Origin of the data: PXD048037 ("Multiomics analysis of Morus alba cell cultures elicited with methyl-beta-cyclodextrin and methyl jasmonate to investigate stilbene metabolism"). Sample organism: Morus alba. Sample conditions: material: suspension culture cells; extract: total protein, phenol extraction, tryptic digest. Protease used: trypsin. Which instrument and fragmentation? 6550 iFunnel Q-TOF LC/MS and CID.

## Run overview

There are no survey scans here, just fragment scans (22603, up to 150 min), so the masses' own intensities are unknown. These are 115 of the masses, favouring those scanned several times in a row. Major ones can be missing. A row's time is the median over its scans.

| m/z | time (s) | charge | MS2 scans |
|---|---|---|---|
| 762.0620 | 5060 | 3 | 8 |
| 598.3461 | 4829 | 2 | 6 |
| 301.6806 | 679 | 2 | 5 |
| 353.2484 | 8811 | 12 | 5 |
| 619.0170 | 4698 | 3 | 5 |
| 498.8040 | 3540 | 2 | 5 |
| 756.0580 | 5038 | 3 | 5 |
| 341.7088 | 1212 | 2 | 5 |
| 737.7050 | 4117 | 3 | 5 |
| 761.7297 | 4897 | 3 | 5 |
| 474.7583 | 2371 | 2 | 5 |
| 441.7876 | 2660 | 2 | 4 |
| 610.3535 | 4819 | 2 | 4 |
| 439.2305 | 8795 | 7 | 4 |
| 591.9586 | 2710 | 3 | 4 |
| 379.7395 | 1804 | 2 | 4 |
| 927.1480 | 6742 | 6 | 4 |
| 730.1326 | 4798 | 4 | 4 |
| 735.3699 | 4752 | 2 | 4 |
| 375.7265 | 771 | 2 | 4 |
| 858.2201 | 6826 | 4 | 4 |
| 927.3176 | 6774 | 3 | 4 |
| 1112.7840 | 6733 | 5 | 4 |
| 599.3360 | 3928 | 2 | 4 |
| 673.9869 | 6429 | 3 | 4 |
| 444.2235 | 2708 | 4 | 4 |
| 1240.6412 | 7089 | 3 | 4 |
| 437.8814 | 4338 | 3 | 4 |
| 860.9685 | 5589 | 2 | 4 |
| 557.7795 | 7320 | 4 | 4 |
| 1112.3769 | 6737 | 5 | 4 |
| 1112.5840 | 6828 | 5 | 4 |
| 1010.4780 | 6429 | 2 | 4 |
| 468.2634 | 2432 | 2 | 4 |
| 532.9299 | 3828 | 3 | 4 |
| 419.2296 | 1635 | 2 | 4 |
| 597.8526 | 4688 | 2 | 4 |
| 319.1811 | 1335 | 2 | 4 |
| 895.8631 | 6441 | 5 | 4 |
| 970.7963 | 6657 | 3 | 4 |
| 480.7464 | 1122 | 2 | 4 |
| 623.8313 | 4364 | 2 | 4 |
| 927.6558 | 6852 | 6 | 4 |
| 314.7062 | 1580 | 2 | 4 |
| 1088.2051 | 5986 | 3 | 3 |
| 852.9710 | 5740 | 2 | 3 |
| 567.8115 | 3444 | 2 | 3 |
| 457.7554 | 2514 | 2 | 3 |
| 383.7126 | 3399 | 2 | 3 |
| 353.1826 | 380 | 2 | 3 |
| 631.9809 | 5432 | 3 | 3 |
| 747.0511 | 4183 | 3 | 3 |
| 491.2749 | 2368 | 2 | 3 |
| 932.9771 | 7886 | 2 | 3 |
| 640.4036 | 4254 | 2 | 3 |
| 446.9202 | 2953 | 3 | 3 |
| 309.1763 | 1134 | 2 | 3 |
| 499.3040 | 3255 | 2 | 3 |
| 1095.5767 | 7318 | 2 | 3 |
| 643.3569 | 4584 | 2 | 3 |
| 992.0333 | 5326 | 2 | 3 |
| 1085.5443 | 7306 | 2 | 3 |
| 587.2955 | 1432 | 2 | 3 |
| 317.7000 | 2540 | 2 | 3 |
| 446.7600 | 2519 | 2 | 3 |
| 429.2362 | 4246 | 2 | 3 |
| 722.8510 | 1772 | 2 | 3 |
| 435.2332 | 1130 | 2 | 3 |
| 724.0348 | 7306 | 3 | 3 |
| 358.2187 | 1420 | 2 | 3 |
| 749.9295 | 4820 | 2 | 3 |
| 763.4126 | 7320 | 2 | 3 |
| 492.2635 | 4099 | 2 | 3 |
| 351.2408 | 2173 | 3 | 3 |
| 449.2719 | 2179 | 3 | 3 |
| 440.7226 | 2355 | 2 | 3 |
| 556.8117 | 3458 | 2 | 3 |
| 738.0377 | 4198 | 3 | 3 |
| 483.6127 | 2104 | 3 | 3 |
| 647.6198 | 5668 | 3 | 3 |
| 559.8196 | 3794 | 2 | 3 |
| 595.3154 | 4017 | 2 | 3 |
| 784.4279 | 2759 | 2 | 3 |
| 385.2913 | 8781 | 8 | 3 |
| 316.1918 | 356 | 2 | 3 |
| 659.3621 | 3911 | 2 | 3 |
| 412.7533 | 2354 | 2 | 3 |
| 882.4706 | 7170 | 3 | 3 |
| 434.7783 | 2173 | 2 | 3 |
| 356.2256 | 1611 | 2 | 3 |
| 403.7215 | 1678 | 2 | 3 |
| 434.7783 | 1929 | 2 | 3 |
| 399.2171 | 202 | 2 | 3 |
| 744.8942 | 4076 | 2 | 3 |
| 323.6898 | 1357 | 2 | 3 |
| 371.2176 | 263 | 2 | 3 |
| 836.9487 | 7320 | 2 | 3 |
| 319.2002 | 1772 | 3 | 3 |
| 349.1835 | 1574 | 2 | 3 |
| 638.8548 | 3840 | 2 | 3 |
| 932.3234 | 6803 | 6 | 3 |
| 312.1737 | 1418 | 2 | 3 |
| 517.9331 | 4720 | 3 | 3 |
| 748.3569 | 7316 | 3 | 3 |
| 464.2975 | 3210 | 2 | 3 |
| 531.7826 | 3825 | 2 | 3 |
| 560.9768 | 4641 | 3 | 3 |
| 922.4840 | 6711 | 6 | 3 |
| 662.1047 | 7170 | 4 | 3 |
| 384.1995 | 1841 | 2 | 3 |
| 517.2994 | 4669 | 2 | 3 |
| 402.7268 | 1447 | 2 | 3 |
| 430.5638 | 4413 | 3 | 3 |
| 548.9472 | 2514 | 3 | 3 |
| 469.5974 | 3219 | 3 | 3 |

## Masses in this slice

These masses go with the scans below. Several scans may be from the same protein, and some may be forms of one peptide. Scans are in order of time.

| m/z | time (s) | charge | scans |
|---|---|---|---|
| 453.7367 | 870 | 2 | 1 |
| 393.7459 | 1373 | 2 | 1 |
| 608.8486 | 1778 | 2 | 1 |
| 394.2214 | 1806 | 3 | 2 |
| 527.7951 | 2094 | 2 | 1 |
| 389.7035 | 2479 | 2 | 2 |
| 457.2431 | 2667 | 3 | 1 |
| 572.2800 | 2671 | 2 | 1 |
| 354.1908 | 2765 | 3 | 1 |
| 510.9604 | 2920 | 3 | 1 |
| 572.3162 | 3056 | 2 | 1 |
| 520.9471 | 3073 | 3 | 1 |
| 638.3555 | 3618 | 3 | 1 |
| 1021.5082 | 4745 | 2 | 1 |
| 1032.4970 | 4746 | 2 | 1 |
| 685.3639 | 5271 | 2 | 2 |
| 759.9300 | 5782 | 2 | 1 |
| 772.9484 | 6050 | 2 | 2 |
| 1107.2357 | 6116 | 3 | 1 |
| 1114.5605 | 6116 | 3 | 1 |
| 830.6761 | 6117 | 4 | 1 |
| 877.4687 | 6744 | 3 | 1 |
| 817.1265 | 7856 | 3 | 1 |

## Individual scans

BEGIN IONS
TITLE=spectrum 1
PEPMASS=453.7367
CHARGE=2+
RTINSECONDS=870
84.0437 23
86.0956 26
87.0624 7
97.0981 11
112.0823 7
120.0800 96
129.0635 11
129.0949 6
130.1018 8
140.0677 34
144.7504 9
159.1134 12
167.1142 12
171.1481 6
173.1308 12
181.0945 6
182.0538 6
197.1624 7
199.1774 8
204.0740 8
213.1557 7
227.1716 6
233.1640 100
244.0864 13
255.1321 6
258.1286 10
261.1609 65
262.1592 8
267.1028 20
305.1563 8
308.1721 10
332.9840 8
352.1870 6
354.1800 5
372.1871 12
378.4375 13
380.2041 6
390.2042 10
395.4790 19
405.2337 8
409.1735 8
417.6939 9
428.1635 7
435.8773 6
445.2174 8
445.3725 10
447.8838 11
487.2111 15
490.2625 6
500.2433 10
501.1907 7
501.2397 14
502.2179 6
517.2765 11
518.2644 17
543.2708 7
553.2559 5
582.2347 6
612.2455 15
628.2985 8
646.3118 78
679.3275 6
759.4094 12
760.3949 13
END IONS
Identified fragments:
- y4+, 517.2765
- y6+, 759.4094
- y6++, 380.2041
- b2+, 261.1609
- b3+, 390.2042
- b4+, 518.2644
- b4-NH3+, 501.2397
- a2+, 233.1640
- imm(E-H2O), 84.0437
- imm(L/I), 86.0956
- imm(F), 120.0800
Possible sequences: {"FLEQQNK": "95%"}
Protein: Keratin, type II cytoskeletal 5 (KRT5, P13647, Homo sapiens) (or a close relative), a common contaminant

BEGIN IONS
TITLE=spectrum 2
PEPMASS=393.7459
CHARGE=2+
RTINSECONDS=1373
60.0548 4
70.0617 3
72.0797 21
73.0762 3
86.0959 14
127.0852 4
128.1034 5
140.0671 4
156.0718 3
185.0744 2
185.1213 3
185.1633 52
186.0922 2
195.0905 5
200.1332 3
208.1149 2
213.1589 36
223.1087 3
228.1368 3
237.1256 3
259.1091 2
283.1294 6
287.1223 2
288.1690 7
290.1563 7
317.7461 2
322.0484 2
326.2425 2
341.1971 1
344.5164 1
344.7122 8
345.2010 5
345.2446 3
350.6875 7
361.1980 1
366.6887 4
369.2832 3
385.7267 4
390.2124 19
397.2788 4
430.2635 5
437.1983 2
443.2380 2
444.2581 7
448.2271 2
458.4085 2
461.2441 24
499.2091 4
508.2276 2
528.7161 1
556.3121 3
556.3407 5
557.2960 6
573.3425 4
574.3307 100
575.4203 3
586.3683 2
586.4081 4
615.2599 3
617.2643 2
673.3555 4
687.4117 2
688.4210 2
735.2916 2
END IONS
Identified fragments:
- y3+, 390.2124
- y4+, 461.2441
- y5+, 574.3307
- y6+, 687.4117
- b2+, 213.1589
- b3+, 326.2425
- b4+, 397.2788
- y4-H2O+, 443.2380
- y5-H2O+, 556.3121
- y5-NH3+, 557.2960
- a2+, 185.1633
- a4+, 369.2832
- imm(V), 72.0797
- imm(L/I), 86.0959
Possible sequences: {"VILATNR": "90%"}
Protein: 26S proteasome regulatory subunit 4-B-like protein (L484_015161, W9SS15, Morus notabilis)

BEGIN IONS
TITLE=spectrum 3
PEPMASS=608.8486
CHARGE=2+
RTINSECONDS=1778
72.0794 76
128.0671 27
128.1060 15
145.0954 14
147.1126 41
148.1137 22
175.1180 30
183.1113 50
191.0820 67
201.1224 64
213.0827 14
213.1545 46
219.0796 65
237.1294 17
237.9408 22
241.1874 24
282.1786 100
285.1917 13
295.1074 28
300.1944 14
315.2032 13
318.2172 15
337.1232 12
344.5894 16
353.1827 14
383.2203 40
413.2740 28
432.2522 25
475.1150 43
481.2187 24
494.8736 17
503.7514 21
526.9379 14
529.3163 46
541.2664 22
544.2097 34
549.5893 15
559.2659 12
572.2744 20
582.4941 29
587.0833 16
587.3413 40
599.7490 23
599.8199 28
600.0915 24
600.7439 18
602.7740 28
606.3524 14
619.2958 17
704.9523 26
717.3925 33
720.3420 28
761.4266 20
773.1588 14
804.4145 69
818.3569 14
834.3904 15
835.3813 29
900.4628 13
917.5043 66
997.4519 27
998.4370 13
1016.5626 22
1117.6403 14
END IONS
Identified fragments:
- y1+, 147.1126
- y2+, 318.2172
- y3+, 432.2522
- y4+, 529.3163
- y6+, 717.3925
- y7+, 804.4145
- y8+, 917.5043
- y9+, 1016.5626
- y10+, 1117.6403
- b2+, 201.1224
- b3+, 300.1944
- b4+, 413.2740
- y8-NH3+, 900.4628
- b2-H2O+, 183.1113
- b3-H2O+, 282.1786
- imm(V), 72.0794
Possible sequences: {"VTVISTSPNK[Carbamyl]K": "85%"}
Protein: mannitol dehydrogenase (L484_002334, W9R066, Morus notabilis)

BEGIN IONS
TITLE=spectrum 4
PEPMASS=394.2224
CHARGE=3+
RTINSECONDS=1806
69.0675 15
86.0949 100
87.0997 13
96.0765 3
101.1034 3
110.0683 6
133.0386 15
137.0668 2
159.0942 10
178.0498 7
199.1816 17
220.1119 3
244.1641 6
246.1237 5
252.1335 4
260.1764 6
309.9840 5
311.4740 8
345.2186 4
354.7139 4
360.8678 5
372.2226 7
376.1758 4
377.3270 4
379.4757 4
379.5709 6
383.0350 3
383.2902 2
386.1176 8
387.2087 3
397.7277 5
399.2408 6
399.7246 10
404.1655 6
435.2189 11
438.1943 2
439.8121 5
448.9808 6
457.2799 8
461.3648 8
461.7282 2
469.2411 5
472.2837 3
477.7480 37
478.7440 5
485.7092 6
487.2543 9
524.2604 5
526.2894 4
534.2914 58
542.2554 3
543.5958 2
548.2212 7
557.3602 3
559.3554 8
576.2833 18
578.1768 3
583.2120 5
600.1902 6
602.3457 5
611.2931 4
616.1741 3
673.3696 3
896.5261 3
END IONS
Identified fragments:
- y2+, 244.1641
- y4+, 457.2799
- y7++, 397.7277
- y8++, 477.7480
- y9++, 534.2914
- b3+, 387.2087
- b5+, 611.2931
- y8-NH3++, 469.2411
- a2+, 199.1816
- imm(L/I), 86.0949
- imm(H), 110.0683
- imm(L/I) isotope, 87.0997
Possible sequences: {"ILC[Carbamidomethyl]SHLGRPK": "85%"}
Protein: Phosphoglycerate kinase (L484_003013, W9QWX1, Morus notabilis)

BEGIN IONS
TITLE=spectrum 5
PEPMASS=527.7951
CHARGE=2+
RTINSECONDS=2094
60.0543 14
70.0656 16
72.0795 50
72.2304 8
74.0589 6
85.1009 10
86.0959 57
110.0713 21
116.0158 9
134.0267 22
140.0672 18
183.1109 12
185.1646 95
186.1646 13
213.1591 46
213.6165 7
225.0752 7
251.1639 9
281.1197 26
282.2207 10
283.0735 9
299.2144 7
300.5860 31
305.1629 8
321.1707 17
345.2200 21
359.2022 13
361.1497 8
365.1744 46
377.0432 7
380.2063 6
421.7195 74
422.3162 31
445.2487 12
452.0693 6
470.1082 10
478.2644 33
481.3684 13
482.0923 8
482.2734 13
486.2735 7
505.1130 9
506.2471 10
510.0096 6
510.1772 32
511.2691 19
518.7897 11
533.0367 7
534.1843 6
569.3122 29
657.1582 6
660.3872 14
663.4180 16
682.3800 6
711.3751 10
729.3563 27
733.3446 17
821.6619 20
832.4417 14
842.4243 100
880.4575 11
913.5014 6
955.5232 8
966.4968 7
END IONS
Identified fragments:
- y3+, 345.2200
- y5+, 569.3122
- y6+, 729.3563
- y6++, 365.1744
- y7+, 842.4243
- y7++, 421.7195
- y8+, 955.5232
- y8++, 478.2644
- b2+, 213.1591
- b4+, 486.2735
- b8+, 880.4575
- a2+, 185.1646
- parent-H2O++, 518.7897
- imm(V), 72.0795
- imm(L/I), 86.0959
- imm(H), 110.0713
Possible sequences: {"VILC[Carbamidomethyl]SHLGR": "99%"}
Protein: Phosphoglycerate kinase (L484_003013, W9QWX1, Morus notabilis)

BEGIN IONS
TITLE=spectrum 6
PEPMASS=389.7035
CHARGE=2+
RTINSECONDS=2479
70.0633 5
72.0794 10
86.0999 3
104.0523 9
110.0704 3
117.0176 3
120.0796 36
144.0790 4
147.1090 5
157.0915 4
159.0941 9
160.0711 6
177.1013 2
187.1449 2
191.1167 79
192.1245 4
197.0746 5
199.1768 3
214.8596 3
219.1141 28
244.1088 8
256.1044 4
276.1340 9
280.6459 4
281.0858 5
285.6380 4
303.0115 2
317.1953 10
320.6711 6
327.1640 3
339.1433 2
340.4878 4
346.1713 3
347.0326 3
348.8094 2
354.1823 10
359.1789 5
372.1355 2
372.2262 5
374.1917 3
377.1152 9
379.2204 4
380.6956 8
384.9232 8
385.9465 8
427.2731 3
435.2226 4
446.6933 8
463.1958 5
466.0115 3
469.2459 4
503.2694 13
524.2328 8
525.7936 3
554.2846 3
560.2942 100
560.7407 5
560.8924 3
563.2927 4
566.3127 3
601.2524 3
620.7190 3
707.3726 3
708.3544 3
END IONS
Identified fragments:
- y3+, 317.1953
- y4+, 503.2694
- y5+, 560.2942
- y5++, 280.6459
- y6+, 707.3726
- y6++, 354.1823
- b2+, 219.1141
- b3+, 276.1340
- a2+, 191.1167
- parent-H2O++, 380.6956
- internal-GW, 244.1088
- imm(F), 120.0796
- imm(W), 159.0941
Possible sequences: {"AFGWAAR": "75%"}
Protein: mannitol dehydrogenase (L484_002334, W9R066, Morus notabilis), if the peptide is right

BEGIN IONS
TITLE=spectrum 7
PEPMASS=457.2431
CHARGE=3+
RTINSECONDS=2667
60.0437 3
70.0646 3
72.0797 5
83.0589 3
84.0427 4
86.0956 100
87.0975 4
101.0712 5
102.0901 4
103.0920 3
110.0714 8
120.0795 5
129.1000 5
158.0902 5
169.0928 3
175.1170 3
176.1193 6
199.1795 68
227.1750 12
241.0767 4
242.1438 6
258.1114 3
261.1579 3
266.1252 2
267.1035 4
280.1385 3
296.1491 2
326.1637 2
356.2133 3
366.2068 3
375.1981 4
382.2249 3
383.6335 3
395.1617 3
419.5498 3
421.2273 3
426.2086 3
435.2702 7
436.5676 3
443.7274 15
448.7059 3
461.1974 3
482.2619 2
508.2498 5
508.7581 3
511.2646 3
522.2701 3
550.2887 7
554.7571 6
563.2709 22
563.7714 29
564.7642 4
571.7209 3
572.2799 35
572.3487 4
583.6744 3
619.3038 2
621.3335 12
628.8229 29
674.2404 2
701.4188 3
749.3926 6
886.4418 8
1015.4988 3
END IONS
Identified fragments:
- y1+, 175.1170
- y3+, 435.2702
- y4+, 550.2887
- y7+, 886.4418
- y7++, 443.7274
- y8+, 1015.4988
- y8++, 508.2498
- y9++, 572.2799
- y10++, 628.8229
- y10+++, 419.5498
- b2+, 227.1750
- b5+, 621.3335
- b6+, 749.3926
- b6++, 375.1981
- y1-NH3+, 158.0902
- y9-H2O++, 563.2709
- y9-NH3++, 563.7714
- a2+, 199.1795
- internal-FL, 261.1579
- internal-HQ, 266.1252
- imm(E-H2O), 84.0427
- imm(L/I), 86.0956
- imm(Q), 101.0712
- imm(H), 110.0714
- imm(F), 120.0795
- imm(L/I) isotope, 87.0975
Possible sequences: {"LIQEHQADFLR": "99%"}
Protein: Ubiquitin receptor RAD23 (L484_008644, W9SB85, Morus notabilis)

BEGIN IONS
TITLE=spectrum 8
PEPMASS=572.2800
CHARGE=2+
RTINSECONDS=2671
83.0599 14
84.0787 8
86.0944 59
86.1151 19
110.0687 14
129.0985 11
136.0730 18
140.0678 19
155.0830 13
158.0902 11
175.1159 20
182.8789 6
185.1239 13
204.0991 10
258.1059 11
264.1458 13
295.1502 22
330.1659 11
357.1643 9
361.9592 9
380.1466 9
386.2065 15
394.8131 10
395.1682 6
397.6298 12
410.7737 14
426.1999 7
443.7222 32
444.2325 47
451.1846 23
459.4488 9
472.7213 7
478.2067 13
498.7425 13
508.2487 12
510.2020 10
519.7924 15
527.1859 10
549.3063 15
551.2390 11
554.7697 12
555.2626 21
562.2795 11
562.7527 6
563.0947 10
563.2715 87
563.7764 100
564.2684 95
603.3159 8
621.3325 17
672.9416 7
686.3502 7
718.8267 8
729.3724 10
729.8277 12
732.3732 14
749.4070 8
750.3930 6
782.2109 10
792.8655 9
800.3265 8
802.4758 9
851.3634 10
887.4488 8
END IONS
Relative to scan 7, the neutral mass is about 226.16 Da lighter. The peaks in common include that scan's y1+, y7++ and y8++. Shifted by that mass: that scan's b5+ to 395.1682 (b3+ here).
Identified fragments:
- y1+, 175.1159
- y5+, 621.3325
- y6+, 749.4070
- y7++, 443.7222
- y8++, 508.2487
- b2+, 258.1059
- b3+, 395.1682
- y1-NH3+, 158.0902
- y5-H2O+, 603.3159
- y6-NH3+, 732.3732
- parent-H2O++, 563.2715
- parent-NH3++, 563.7764
- imm(L/I), 86.0944
- imm(H), 110.0687
Possible sequences: {"QEHQADFLR": "95%"}
Protein: Ubiquitin receptor RAD23 (L484_008644, W9SB85, Morus notabilis)

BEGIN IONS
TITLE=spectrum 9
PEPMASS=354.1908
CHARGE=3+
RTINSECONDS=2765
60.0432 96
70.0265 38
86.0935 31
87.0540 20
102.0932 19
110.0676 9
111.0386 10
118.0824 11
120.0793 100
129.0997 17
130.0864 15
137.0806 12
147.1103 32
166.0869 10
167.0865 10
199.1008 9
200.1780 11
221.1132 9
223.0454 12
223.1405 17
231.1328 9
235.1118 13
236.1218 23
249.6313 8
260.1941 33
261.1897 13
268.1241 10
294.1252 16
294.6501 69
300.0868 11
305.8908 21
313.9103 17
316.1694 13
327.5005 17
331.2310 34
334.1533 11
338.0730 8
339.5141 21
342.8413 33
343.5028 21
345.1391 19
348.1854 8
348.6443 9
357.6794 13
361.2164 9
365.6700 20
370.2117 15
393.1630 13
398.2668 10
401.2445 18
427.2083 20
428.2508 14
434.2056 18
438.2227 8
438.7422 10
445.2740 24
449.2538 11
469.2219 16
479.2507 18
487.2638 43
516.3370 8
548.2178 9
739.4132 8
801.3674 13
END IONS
Identified fragments:
- y1+, 147.1103
- y2+, 260.1941
- y3+, 331.2310
- y4+, 445.2740
- y4++, 223.1405
- y6+, 739.4132
- y6++, 370.2117
- y7++, 438.7422
- y8++, 487.2638
- b4+, 469.2219
- b4++, 235.1118
- b6++, 365.6700
- b7+, 801.3674
- y1-NH3+, 130.0864
- y4-NH3+, 428.2508
- a1+, 60.0432
- parent-H2O+++, 348.1854
- imm(L/I), 86.0935
- imm(N), 87.0540
- imm(F), 120.0793
Possible sequences: {"SPHFFNAIK": "99%"}
Protein: U2 small nuclear ribonucleoprotein A (L484_004697, W9S9M5, Morus notabilis)

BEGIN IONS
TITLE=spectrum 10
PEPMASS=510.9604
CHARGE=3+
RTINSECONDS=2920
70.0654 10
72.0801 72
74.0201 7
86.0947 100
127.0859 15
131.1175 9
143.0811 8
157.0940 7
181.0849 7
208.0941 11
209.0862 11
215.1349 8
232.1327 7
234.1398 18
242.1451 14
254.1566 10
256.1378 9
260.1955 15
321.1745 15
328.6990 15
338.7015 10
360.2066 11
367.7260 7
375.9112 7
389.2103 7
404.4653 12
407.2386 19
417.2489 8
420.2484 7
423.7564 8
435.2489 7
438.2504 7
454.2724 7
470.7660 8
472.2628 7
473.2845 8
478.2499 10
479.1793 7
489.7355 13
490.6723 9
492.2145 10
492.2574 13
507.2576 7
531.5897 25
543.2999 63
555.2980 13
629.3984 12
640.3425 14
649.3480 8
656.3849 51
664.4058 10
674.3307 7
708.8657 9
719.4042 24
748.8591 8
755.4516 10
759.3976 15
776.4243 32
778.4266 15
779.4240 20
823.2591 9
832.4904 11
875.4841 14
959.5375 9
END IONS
Identified fragments:
- y2+, 234.1398
- y3+, 321.1745
- y4+, 420.2484
- y7+, 719.4042
- y7++, 360.2066
- y8+, 776.4243
- y9+, 875.4841
- y9++, 438.2504
- b2+, 254.1566
- b4+, 472.2628
- b5+, 543.2999
- b6+, 656.3849
- b6++, 328.6990
- b7+, 755.4516
- b9++, 435.2489
- b10++, 470.7660
- y8-NH3+, 759.3976
- internal-AA, 143.0811
- imm(P), 70.0654
- imm(V), 72.0801
- imm(L/I), 86.0947
Possible sequences: {"RPFAAIVGGAK[Carbamyl]VSSK": "85%"}
Protein: Phosphoglycerate kinase (L484_003013, W9QWX1, Morus notabilis)

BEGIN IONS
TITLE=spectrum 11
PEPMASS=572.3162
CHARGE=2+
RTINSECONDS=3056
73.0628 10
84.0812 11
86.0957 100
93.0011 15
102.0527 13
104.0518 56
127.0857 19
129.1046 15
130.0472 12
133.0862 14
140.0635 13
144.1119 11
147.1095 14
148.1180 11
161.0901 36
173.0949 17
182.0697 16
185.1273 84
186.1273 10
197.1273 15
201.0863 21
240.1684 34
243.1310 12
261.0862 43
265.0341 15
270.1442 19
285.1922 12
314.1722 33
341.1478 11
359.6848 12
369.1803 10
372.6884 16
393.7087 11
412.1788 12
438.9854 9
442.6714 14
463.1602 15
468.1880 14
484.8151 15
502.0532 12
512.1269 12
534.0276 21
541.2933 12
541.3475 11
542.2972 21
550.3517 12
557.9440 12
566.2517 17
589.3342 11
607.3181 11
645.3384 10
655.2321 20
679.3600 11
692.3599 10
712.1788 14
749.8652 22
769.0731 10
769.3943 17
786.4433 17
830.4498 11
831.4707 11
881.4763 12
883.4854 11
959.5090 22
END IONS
Identified fragments: none made
Possible sequences: not identified

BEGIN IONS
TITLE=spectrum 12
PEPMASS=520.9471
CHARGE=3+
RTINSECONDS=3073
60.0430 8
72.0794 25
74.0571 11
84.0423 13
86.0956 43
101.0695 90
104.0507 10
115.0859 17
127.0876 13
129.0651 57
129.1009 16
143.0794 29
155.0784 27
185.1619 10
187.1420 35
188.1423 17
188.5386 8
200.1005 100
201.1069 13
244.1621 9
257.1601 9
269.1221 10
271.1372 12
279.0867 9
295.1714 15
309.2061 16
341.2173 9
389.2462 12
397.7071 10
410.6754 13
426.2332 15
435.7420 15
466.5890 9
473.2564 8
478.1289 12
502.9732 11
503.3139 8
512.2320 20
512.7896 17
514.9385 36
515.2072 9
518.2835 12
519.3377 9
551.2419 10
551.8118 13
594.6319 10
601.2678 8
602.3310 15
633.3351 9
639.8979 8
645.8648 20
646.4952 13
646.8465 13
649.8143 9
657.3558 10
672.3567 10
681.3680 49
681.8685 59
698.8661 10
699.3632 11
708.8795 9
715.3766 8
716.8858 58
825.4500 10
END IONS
Identified fragments:
- y3+, 389.2462
- y4+, 518.2835
- y9++, 551.8118
- y10++, 602.3310
- y12++, 681.3680
- y13++, 716.8858
- b2+, 129.0651
- b3+, 200.1005
- b4+, 271.1372
- y12-H2O++, 672.3567
- a2+, 101.0695
- parent-H2O+++, 514.9385
- internal-AA-CO, 115.0859
- internal-AA, 143.0794
- imm(S), 60.0430
- imm(V), 72.0794
- imm(L/I), 86.0956
- y12++ isotope, 681.8685
Possible sequences: {"GAAASTIDEVKETIR": "99%"}
Protein: Succinate--CoA ligase [ADP-forming] subunit beta, mitochondrial (L484_005931, W9R0G6, Morus notabilis)

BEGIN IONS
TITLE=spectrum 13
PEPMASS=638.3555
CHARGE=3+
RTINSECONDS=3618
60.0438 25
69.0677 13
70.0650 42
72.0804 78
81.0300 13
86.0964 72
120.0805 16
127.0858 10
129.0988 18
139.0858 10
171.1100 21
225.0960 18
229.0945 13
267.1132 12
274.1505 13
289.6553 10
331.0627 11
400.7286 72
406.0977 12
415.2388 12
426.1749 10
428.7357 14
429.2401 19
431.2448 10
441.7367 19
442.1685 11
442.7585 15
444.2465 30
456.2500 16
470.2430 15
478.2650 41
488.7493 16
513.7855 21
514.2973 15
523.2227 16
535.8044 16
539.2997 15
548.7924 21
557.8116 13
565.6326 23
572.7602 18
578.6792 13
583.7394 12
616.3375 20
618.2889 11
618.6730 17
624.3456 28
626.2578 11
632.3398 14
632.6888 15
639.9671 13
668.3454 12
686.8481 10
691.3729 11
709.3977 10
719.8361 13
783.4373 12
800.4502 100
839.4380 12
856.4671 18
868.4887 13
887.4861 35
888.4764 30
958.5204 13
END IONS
Identified fragments: none made
Possible sequences: unknown

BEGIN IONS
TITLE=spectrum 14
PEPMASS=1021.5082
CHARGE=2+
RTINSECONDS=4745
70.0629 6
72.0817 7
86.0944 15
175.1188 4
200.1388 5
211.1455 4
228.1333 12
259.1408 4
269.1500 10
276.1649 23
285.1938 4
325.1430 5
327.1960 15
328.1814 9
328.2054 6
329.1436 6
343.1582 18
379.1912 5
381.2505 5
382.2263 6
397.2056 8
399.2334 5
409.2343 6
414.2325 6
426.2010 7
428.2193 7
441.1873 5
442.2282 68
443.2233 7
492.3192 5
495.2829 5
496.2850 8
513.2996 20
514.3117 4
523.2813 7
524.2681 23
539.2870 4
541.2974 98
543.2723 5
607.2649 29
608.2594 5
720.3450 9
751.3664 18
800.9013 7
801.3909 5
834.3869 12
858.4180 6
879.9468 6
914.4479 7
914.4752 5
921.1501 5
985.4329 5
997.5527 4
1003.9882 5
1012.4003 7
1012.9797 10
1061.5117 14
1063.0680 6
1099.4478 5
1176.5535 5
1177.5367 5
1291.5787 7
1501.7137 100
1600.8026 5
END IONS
Identified fragments:
- y1+, 175.1188
- y2+, 276.1649
- y5+, 607.2649
- y6+, 720.3450
- y7+, 834.3869
- y9+, 1061.5117
- y10+, 1176.5535
- y11+, 1291.5787
- y13+, 1501.7137
- y13++, 751.3664
- y14+, 1600.8026
- y14++, 800.9013
- y16++, 914.4479
- b3+, 328.1814
- b4+, 442.2282
- b5+, 541.2974
- y2-NH3+, 259.1408
- b5-H2O+, 523.2813
- b5-NH3+, 524.2681
- a4+, 414.2325
- a5+, 513.2996
- parent-NH3++, 1012.9797
- internal-LN-CO, 200.1388
- internal-PL, 211.1455
- internal-LN, 228.1333
- internal-DLN, 343.1582
- imm(P), 70.0629
- imm(V), 72.0817
- imm(L/I), 86.0944
Possible sequences: {"VDLNVPLDDNLNITDDTR": "99%"}
Protein: Phosphoglycerate kinase (L484_003013, W9QWX1, Morus notabilis)

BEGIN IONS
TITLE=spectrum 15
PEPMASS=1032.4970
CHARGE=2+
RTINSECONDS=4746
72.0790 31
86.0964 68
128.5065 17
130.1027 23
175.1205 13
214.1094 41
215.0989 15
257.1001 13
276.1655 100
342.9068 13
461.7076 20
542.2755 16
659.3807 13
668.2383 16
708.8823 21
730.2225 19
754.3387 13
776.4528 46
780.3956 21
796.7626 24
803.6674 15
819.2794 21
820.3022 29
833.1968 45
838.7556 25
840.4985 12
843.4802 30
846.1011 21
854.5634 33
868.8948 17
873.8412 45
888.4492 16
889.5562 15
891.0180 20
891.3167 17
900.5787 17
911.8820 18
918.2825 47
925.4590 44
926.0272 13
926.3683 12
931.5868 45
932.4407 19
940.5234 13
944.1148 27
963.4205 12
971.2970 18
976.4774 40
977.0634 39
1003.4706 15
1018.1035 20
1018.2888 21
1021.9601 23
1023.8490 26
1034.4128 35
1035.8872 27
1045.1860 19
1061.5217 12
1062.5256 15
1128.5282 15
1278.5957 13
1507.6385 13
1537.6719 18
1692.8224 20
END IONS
Identified fragments: none made
Possible sequences: unidentified

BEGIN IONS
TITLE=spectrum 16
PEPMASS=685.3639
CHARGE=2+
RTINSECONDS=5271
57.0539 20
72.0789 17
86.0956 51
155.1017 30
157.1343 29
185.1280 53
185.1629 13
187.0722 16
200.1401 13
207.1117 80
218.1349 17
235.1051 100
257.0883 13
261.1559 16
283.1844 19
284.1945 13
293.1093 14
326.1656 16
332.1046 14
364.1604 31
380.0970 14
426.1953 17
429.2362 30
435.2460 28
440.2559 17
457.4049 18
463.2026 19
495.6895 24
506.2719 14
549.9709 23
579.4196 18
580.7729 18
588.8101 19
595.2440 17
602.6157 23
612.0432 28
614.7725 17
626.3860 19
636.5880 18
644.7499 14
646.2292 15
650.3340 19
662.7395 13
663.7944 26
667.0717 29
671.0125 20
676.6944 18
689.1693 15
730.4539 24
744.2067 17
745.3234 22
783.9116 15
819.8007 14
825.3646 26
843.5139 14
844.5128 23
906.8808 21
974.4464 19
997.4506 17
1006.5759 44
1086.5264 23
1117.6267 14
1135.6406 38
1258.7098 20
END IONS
Identified fragments:
- y2+, 261.1559
- y3+, 364.1604
- y6+, 745.3234
- y9+, 1086.5264
- b2+, 185.1280
- b3+, 284.1945
- b9+, 1006.5759
- a2+, 157.1343
- imm(V), 72.0789
- imm(L/I), 86.0956
Possible sequences: {"ALVLEVYFACNK": "30%"}
Protein: Ubiquitin receptor RAD23 (L484_008644, W9SB85, Morus notabilis), if the peptide is right

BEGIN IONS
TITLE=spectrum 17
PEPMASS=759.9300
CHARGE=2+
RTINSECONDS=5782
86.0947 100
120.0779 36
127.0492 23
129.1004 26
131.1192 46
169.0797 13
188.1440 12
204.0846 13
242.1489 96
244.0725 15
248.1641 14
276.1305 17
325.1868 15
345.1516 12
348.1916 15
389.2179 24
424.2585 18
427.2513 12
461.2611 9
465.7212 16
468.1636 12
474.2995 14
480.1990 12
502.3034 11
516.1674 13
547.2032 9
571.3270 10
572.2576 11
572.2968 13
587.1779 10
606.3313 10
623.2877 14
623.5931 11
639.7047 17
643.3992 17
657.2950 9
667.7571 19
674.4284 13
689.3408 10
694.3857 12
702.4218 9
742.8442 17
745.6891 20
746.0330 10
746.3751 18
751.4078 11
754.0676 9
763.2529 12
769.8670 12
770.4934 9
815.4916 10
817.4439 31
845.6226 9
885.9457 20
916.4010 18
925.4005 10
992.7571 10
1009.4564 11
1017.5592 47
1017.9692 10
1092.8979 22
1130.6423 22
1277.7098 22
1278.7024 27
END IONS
Identified fragments:
- y2+, 248.1641
- y7+, 817.4439
- y9+, 1017.5592
- y10+, 1130.6423
- y11+, 1277.7098
- b2+, 242.1489
- b3+, 389.2179
- b4+, 502.3034
- b6+, 702.4218
- y12-H2O++, 694.3857
- b5-H2O+, 571.3270
- a6+, 674.4284
- parent-NH3++, 751.4078
- internal-FLS, 348.1916
- imm(L/I), 86.0947
- y11+ isotope, 1278.7024
Possible sequences: {"LQFLSLLDNNITK": "99%"}
Protein: U2 small nuclear ribonucleoprotein A (L484_004697, W9S9M5, Morus notabilis)

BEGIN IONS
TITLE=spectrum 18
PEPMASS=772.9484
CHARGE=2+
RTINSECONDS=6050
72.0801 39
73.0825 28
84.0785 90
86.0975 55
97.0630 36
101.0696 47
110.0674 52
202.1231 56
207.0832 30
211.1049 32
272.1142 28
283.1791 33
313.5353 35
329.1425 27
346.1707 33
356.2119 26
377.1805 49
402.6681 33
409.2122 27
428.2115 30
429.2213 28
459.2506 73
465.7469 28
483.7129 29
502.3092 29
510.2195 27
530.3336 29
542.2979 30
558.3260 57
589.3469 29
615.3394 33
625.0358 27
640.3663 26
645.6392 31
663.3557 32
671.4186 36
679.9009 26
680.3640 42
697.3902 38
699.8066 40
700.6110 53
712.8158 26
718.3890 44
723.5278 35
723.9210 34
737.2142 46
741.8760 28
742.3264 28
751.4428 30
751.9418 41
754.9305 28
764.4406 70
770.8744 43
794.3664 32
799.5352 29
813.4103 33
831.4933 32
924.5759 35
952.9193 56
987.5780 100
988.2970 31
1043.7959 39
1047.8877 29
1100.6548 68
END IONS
Identified fragments:
- y5+, 589.3469
- y6+, 718.3890
- y7+, 831.4933
- y9+, 987.5780
- y10+, 1100.6548
- y12++, 679.9009
- b5+, 558.3260
- b6+, 615.3394
- b4-NH3+, 428.2115
- b7-NH3+, 697.3902
- a5+, 530.3336
- parent-NH3++, 764.4406
- internal-SSK[Carbamyl], 346.1707
- imm(V), 72.0801
- imm(L/I), 86.0975
Possible sequences: {"VSSK[Carbamyl]IGVIESLLEK": "40%"}
Protein: Phosphoglycerate kinase (L484_003013, W9QWX1, Morus notabilis), if the peptide is right

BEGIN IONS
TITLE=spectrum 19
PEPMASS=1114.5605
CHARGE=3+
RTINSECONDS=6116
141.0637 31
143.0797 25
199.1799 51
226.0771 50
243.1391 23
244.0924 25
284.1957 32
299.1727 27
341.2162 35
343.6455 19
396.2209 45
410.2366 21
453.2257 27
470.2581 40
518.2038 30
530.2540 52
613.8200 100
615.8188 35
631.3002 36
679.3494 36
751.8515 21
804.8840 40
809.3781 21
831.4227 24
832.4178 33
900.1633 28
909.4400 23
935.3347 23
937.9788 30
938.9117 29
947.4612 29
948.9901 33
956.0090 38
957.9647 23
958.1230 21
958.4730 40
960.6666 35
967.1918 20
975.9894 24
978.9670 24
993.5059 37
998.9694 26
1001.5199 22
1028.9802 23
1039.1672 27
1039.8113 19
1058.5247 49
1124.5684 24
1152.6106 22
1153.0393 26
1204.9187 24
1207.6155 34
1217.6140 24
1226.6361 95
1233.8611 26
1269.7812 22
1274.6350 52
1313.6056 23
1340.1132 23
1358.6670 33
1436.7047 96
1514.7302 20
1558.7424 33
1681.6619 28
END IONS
Identified fragments:
- y4+, 530.2540
- y5+, 631.3002
- y7+, 831.4227
- y9+, 1001.5199
- y11+, 1226.6361
- y11++, 613.8200
- y28++, 1436.7047
- y30+++, 1039.1672
- b3+, 341.2162
- b4+, 470.2581
- b15+, 1514.7302
- a2+, 199.1799
- internal-GGE, 244.0924
- internal-LLG, 284.1957
- internal-PQAV, 396.2209
Possible sequences: {"LINEPVEGGEGNLLGQLSAAMPQAVTVTPEER and a sodium ion in place of a proton (+21.982 Da), position not fixed by the fragments": "40%"}
Protein: Ubiquitin receptor RAD23 (L484_008644, W9SB85, Morus notabilis), if the peptide is right

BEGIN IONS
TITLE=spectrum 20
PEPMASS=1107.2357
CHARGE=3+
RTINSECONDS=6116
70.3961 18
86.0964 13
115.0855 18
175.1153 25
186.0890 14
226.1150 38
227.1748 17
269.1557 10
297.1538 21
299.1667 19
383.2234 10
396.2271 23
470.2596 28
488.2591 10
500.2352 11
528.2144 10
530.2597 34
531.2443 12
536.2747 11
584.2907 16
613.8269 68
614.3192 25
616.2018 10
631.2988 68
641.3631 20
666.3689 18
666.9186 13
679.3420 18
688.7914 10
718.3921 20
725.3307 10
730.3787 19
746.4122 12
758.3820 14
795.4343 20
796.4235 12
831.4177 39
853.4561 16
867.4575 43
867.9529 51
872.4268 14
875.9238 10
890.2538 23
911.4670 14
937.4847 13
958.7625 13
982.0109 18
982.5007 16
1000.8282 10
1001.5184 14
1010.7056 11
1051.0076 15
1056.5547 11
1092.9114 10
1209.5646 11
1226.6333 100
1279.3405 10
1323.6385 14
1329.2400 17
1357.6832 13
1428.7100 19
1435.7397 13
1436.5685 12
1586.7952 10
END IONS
Identified fragments:
- y4+, 530.2597
- y5+, 631.2988
- y6+, 730.3787
- y7+, 831.4177
- y9+, 1001.5184
- y11+, 1226.6333
- y11++, 613.8269
- y12+, 1357.6832
- y12++, 679.3420
- y13+, 1428.7100
- y15+, 1586.7952
- b2+, 227.1748
- b4+, 470.2596
- b6+, 666.3689
- b7+, 795.4343
- b12+, 1209.5646
- b14+, 1435.7397
- internal-PQA, 297.1538
- imm(L/I), 86.0964
Possible sequences: {"LINEPVEGGEGNLLGQLSAAMPQAVTVTPEER": "90%"}
Protein: Ubiquitin receptor RAD23 (L484_008644, W9SB85, Morus notabilis)

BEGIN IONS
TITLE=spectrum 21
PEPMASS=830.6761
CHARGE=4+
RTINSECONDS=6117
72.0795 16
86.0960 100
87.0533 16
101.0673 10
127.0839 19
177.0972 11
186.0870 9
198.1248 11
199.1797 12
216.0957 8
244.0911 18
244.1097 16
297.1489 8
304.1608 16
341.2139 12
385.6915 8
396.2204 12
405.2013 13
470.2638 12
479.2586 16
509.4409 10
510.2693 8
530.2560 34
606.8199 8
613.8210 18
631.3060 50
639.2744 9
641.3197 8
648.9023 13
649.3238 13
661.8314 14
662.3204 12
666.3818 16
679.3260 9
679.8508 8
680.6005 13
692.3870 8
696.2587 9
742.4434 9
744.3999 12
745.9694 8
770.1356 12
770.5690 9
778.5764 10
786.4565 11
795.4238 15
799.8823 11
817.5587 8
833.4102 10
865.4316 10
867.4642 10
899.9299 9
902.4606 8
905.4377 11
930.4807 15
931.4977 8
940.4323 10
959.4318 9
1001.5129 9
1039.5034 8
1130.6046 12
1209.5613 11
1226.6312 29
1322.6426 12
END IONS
Same neutral mass as scan 20, at another charge and at about the same time. Shared peaks include scan 20's b6+, b7+, b12+, y4+, y5+, y9+, y11+ and y11++.
Identified fragments:
- y2+, 304.1608
- y4+, 530.2560
- y5+, 631.3060
- y8+, 930.4807
- y9+, 1001.5129
- y11+, 1226.6312
- y11++, 613.8210
- b3+, 341.2139
- b4+, 470.2638
- b6+, 666.3818
- b7+, 795.4238
- b12+, 1209.5613
- b13+, 1322.6426
- a2+, 199.1797
- internal-GQ, 186.0870
- internal-NE-CO, 216.0957
- internal-NE, 244.0911
- internal-PQAV, 396.2204
- imm(V), 72.0795
- imm(L/I), 86.0960
Possible sequences: {"LINEPVEGGEGNLLGQLSAAMPQAVTVTPEER": "90%"}
Protein: Ubiquitin receptor RAD23 (L484_008644, W9SB85, Morus notabilis)

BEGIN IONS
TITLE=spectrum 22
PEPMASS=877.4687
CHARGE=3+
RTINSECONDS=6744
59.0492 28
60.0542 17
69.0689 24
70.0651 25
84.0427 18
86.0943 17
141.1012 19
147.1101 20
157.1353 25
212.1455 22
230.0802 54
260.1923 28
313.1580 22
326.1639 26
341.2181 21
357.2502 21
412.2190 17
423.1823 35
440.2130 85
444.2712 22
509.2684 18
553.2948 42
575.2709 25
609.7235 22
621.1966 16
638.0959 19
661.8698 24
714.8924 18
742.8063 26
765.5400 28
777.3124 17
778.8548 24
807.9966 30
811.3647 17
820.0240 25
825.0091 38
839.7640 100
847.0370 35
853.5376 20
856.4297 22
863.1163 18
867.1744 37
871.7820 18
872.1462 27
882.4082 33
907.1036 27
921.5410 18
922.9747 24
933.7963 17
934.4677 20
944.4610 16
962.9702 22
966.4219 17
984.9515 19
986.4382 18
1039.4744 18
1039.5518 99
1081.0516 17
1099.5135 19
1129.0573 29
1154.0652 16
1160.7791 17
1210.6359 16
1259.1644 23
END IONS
Identified fragments: none made
Possible sequences: unidentified

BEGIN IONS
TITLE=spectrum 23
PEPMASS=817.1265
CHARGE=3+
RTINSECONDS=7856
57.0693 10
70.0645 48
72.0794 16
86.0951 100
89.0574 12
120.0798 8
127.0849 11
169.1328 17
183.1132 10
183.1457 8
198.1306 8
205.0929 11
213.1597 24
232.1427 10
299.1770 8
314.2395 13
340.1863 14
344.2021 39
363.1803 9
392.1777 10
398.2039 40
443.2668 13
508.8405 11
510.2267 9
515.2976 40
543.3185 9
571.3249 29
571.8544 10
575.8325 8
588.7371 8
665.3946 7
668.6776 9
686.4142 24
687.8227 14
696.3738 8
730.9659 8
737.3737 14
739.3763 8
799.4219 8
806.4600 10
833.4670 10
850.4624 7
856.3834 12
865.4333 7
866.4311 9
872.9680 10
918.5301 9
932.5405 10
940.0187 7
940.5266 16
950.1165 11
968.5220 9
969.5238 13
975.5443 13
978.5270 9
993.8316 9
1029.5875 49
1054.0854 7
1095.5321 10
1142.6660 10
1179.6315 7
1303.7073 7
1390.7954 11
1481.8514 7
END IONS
Identified fragments:
- y2+, 232.1427
- y3+, 363.1803
- y7+, 833.4670
- y8+, 932.5405
- y9+, 1029.5875
- y9++, 515.2976
- y10+, 1142.6660
- y13+, 1481.8514
- y16++, 940.0187
- y17++, 975.5443
- b2+, 213.1597
- b3+, 344.2021
- b4+, 443.2668
- b6+, 571.3249
- b9+, 968.5220
- a9+, 940.5266
- internal-PLE, 340.1863
- internal-PEK[Carbamyl], 398.2039
- imm(P), 70.0645
- imm(V), 72.0794
- imm(L/I), 86.0951
- imm(F), 120.0798
Possible sequences: {"LVMVGAPEK[Carbamyl]PLELPVFPLLMGR": "90%"}
Protein: mannitol dehydrogenase (L484_002334, W9R066, Morus notabilis)

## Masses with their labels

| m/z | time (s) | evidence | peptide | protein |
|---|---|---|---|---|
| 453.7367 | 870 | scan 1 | FLEQQNK | KRT5 of Homo sapiens (or a close relative), a contaminant |
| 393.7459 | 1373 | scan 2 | VILATNR | 26S proteasome regulatory subunit 4-B-like protein (W9SS15) |
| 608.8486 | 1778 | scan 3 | VTVISTSPNK[Carbamyl]K | mannitol dehydrogenase (W9R066) |
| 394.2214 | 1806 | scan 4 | ILC[Carbamidomethyl]SHLGRPK | Phosphoglycerate kinase (W9QWX1) |
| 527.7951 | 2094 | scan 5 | VILC[Carbamidomethyl]SHLGR | Phosphoglycerate kinase (W9QWX1) |
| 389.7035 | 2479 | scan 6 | AFGWAAR (uncertain) | mannitol dehydrogenase (W9R066), if the peptide is right |
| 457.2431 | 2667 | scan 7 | LIQEHQADFLR | Ubiquitin receptor RAD23 (W9SB85) |
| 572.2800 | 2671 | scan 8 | QEHQADFLR | Ubiquitin receptor RAD23 (W9SB85) |
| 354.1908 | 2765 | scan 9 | SPHFFNAIK | U2 small nuclear ribonucleoprotein A (W9S9M5) |
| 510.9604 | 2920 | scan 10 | RPFAAIVGGAK[Carbamyl]VSSK | Phosphoglycerate kinase (W9QWX1) |
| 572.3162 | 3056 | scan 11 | no label | - |
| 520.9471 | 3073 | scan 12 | GAAASTIDEVKETIR | Succinate--CoA ligase [ADP-forming] subunit beta, mitochondrial (W9R0G6) |
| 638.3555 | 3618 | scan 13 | no label | - |
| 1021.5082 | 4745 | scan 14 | VDLNVPLDDNLNITDDTR | Phosphoglycerate kinase (W9QWX1) |
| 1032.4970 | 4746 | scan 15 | no label | - |
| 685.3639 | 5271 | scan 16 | ALVLEVYFACNK (only a guess) | Ubiquitin receptor RAD23 (W9SB85), if the peptide is right |
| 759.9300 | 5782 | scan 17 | LQFLSLLDNNITK | U2 small nuclear ribonucleoprotein A (W9S9M5) |
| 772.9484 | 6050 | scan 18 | VSSK[Carbamyl]IGVIESLLEK (only a guess) | Phosphoglycerate kinase (W9QWX1), if the peptide is right |
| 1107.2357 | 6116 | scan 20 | LINEPVEGGEGNLLGQLSAAMPQAVTVTPEER | Ubiquitin receptor RAD23 (W9SB85) |
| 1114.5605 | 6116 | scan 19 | LINEPVEGGEGNLLGQLSAAMPQAVTVTPEER, carrying a sodium ion in place of a proton (+21.982 Da) at an undetermined site (only a guess) | Ubiquitin receptor RAD23 (W9SB85), if the peptide is right |
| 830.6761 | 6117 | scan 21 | LINEPVEGGEGNLLGQLSAAMPQAVTVTPEER | Ubiquitin receptor RAD23 (W9SB85) |
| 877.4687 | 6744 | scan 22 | no label | - |
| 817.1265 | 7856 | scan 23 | LVMVGAPEK[Carbamyl]PLELPVFPLLMGR | mannitol dehydrogenase (W9R066) |

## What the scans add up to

- Scans 3 and 23: 2 peptides of mannitol dehydrogenase (L484_002334, W9R066, Morus notabilis). These scans cover residues 210-220 and 274-295 of its 364 residues. Scan 6 may belong here too.
- Scans 4, 5, 10 and 14: 4 peptides of Phosphoglycerate kinase (L484_003013, W9QWX1, Morus notabilis). These scans cover residues 24-41, 59-69 and 192-206 of its 401 residues. Scan 18 may belong here too.
- Scans 7, 8, 20 and 21: 3 peptides of Ubiquitin receptor RAD23 (L484_008644, W9SB85, Morus notabilis). These scans cover residues 334-376 of its 421 residues. Scans 16 and 19 may belong here too.
- Scans 9 and 17: 2 peptides of U2 small nuclear ribonucleoprotein A (L484_004697, W9S9M5, Morus notabilis). These scans cover residues 12-20 and 115-127 of its 315 residues.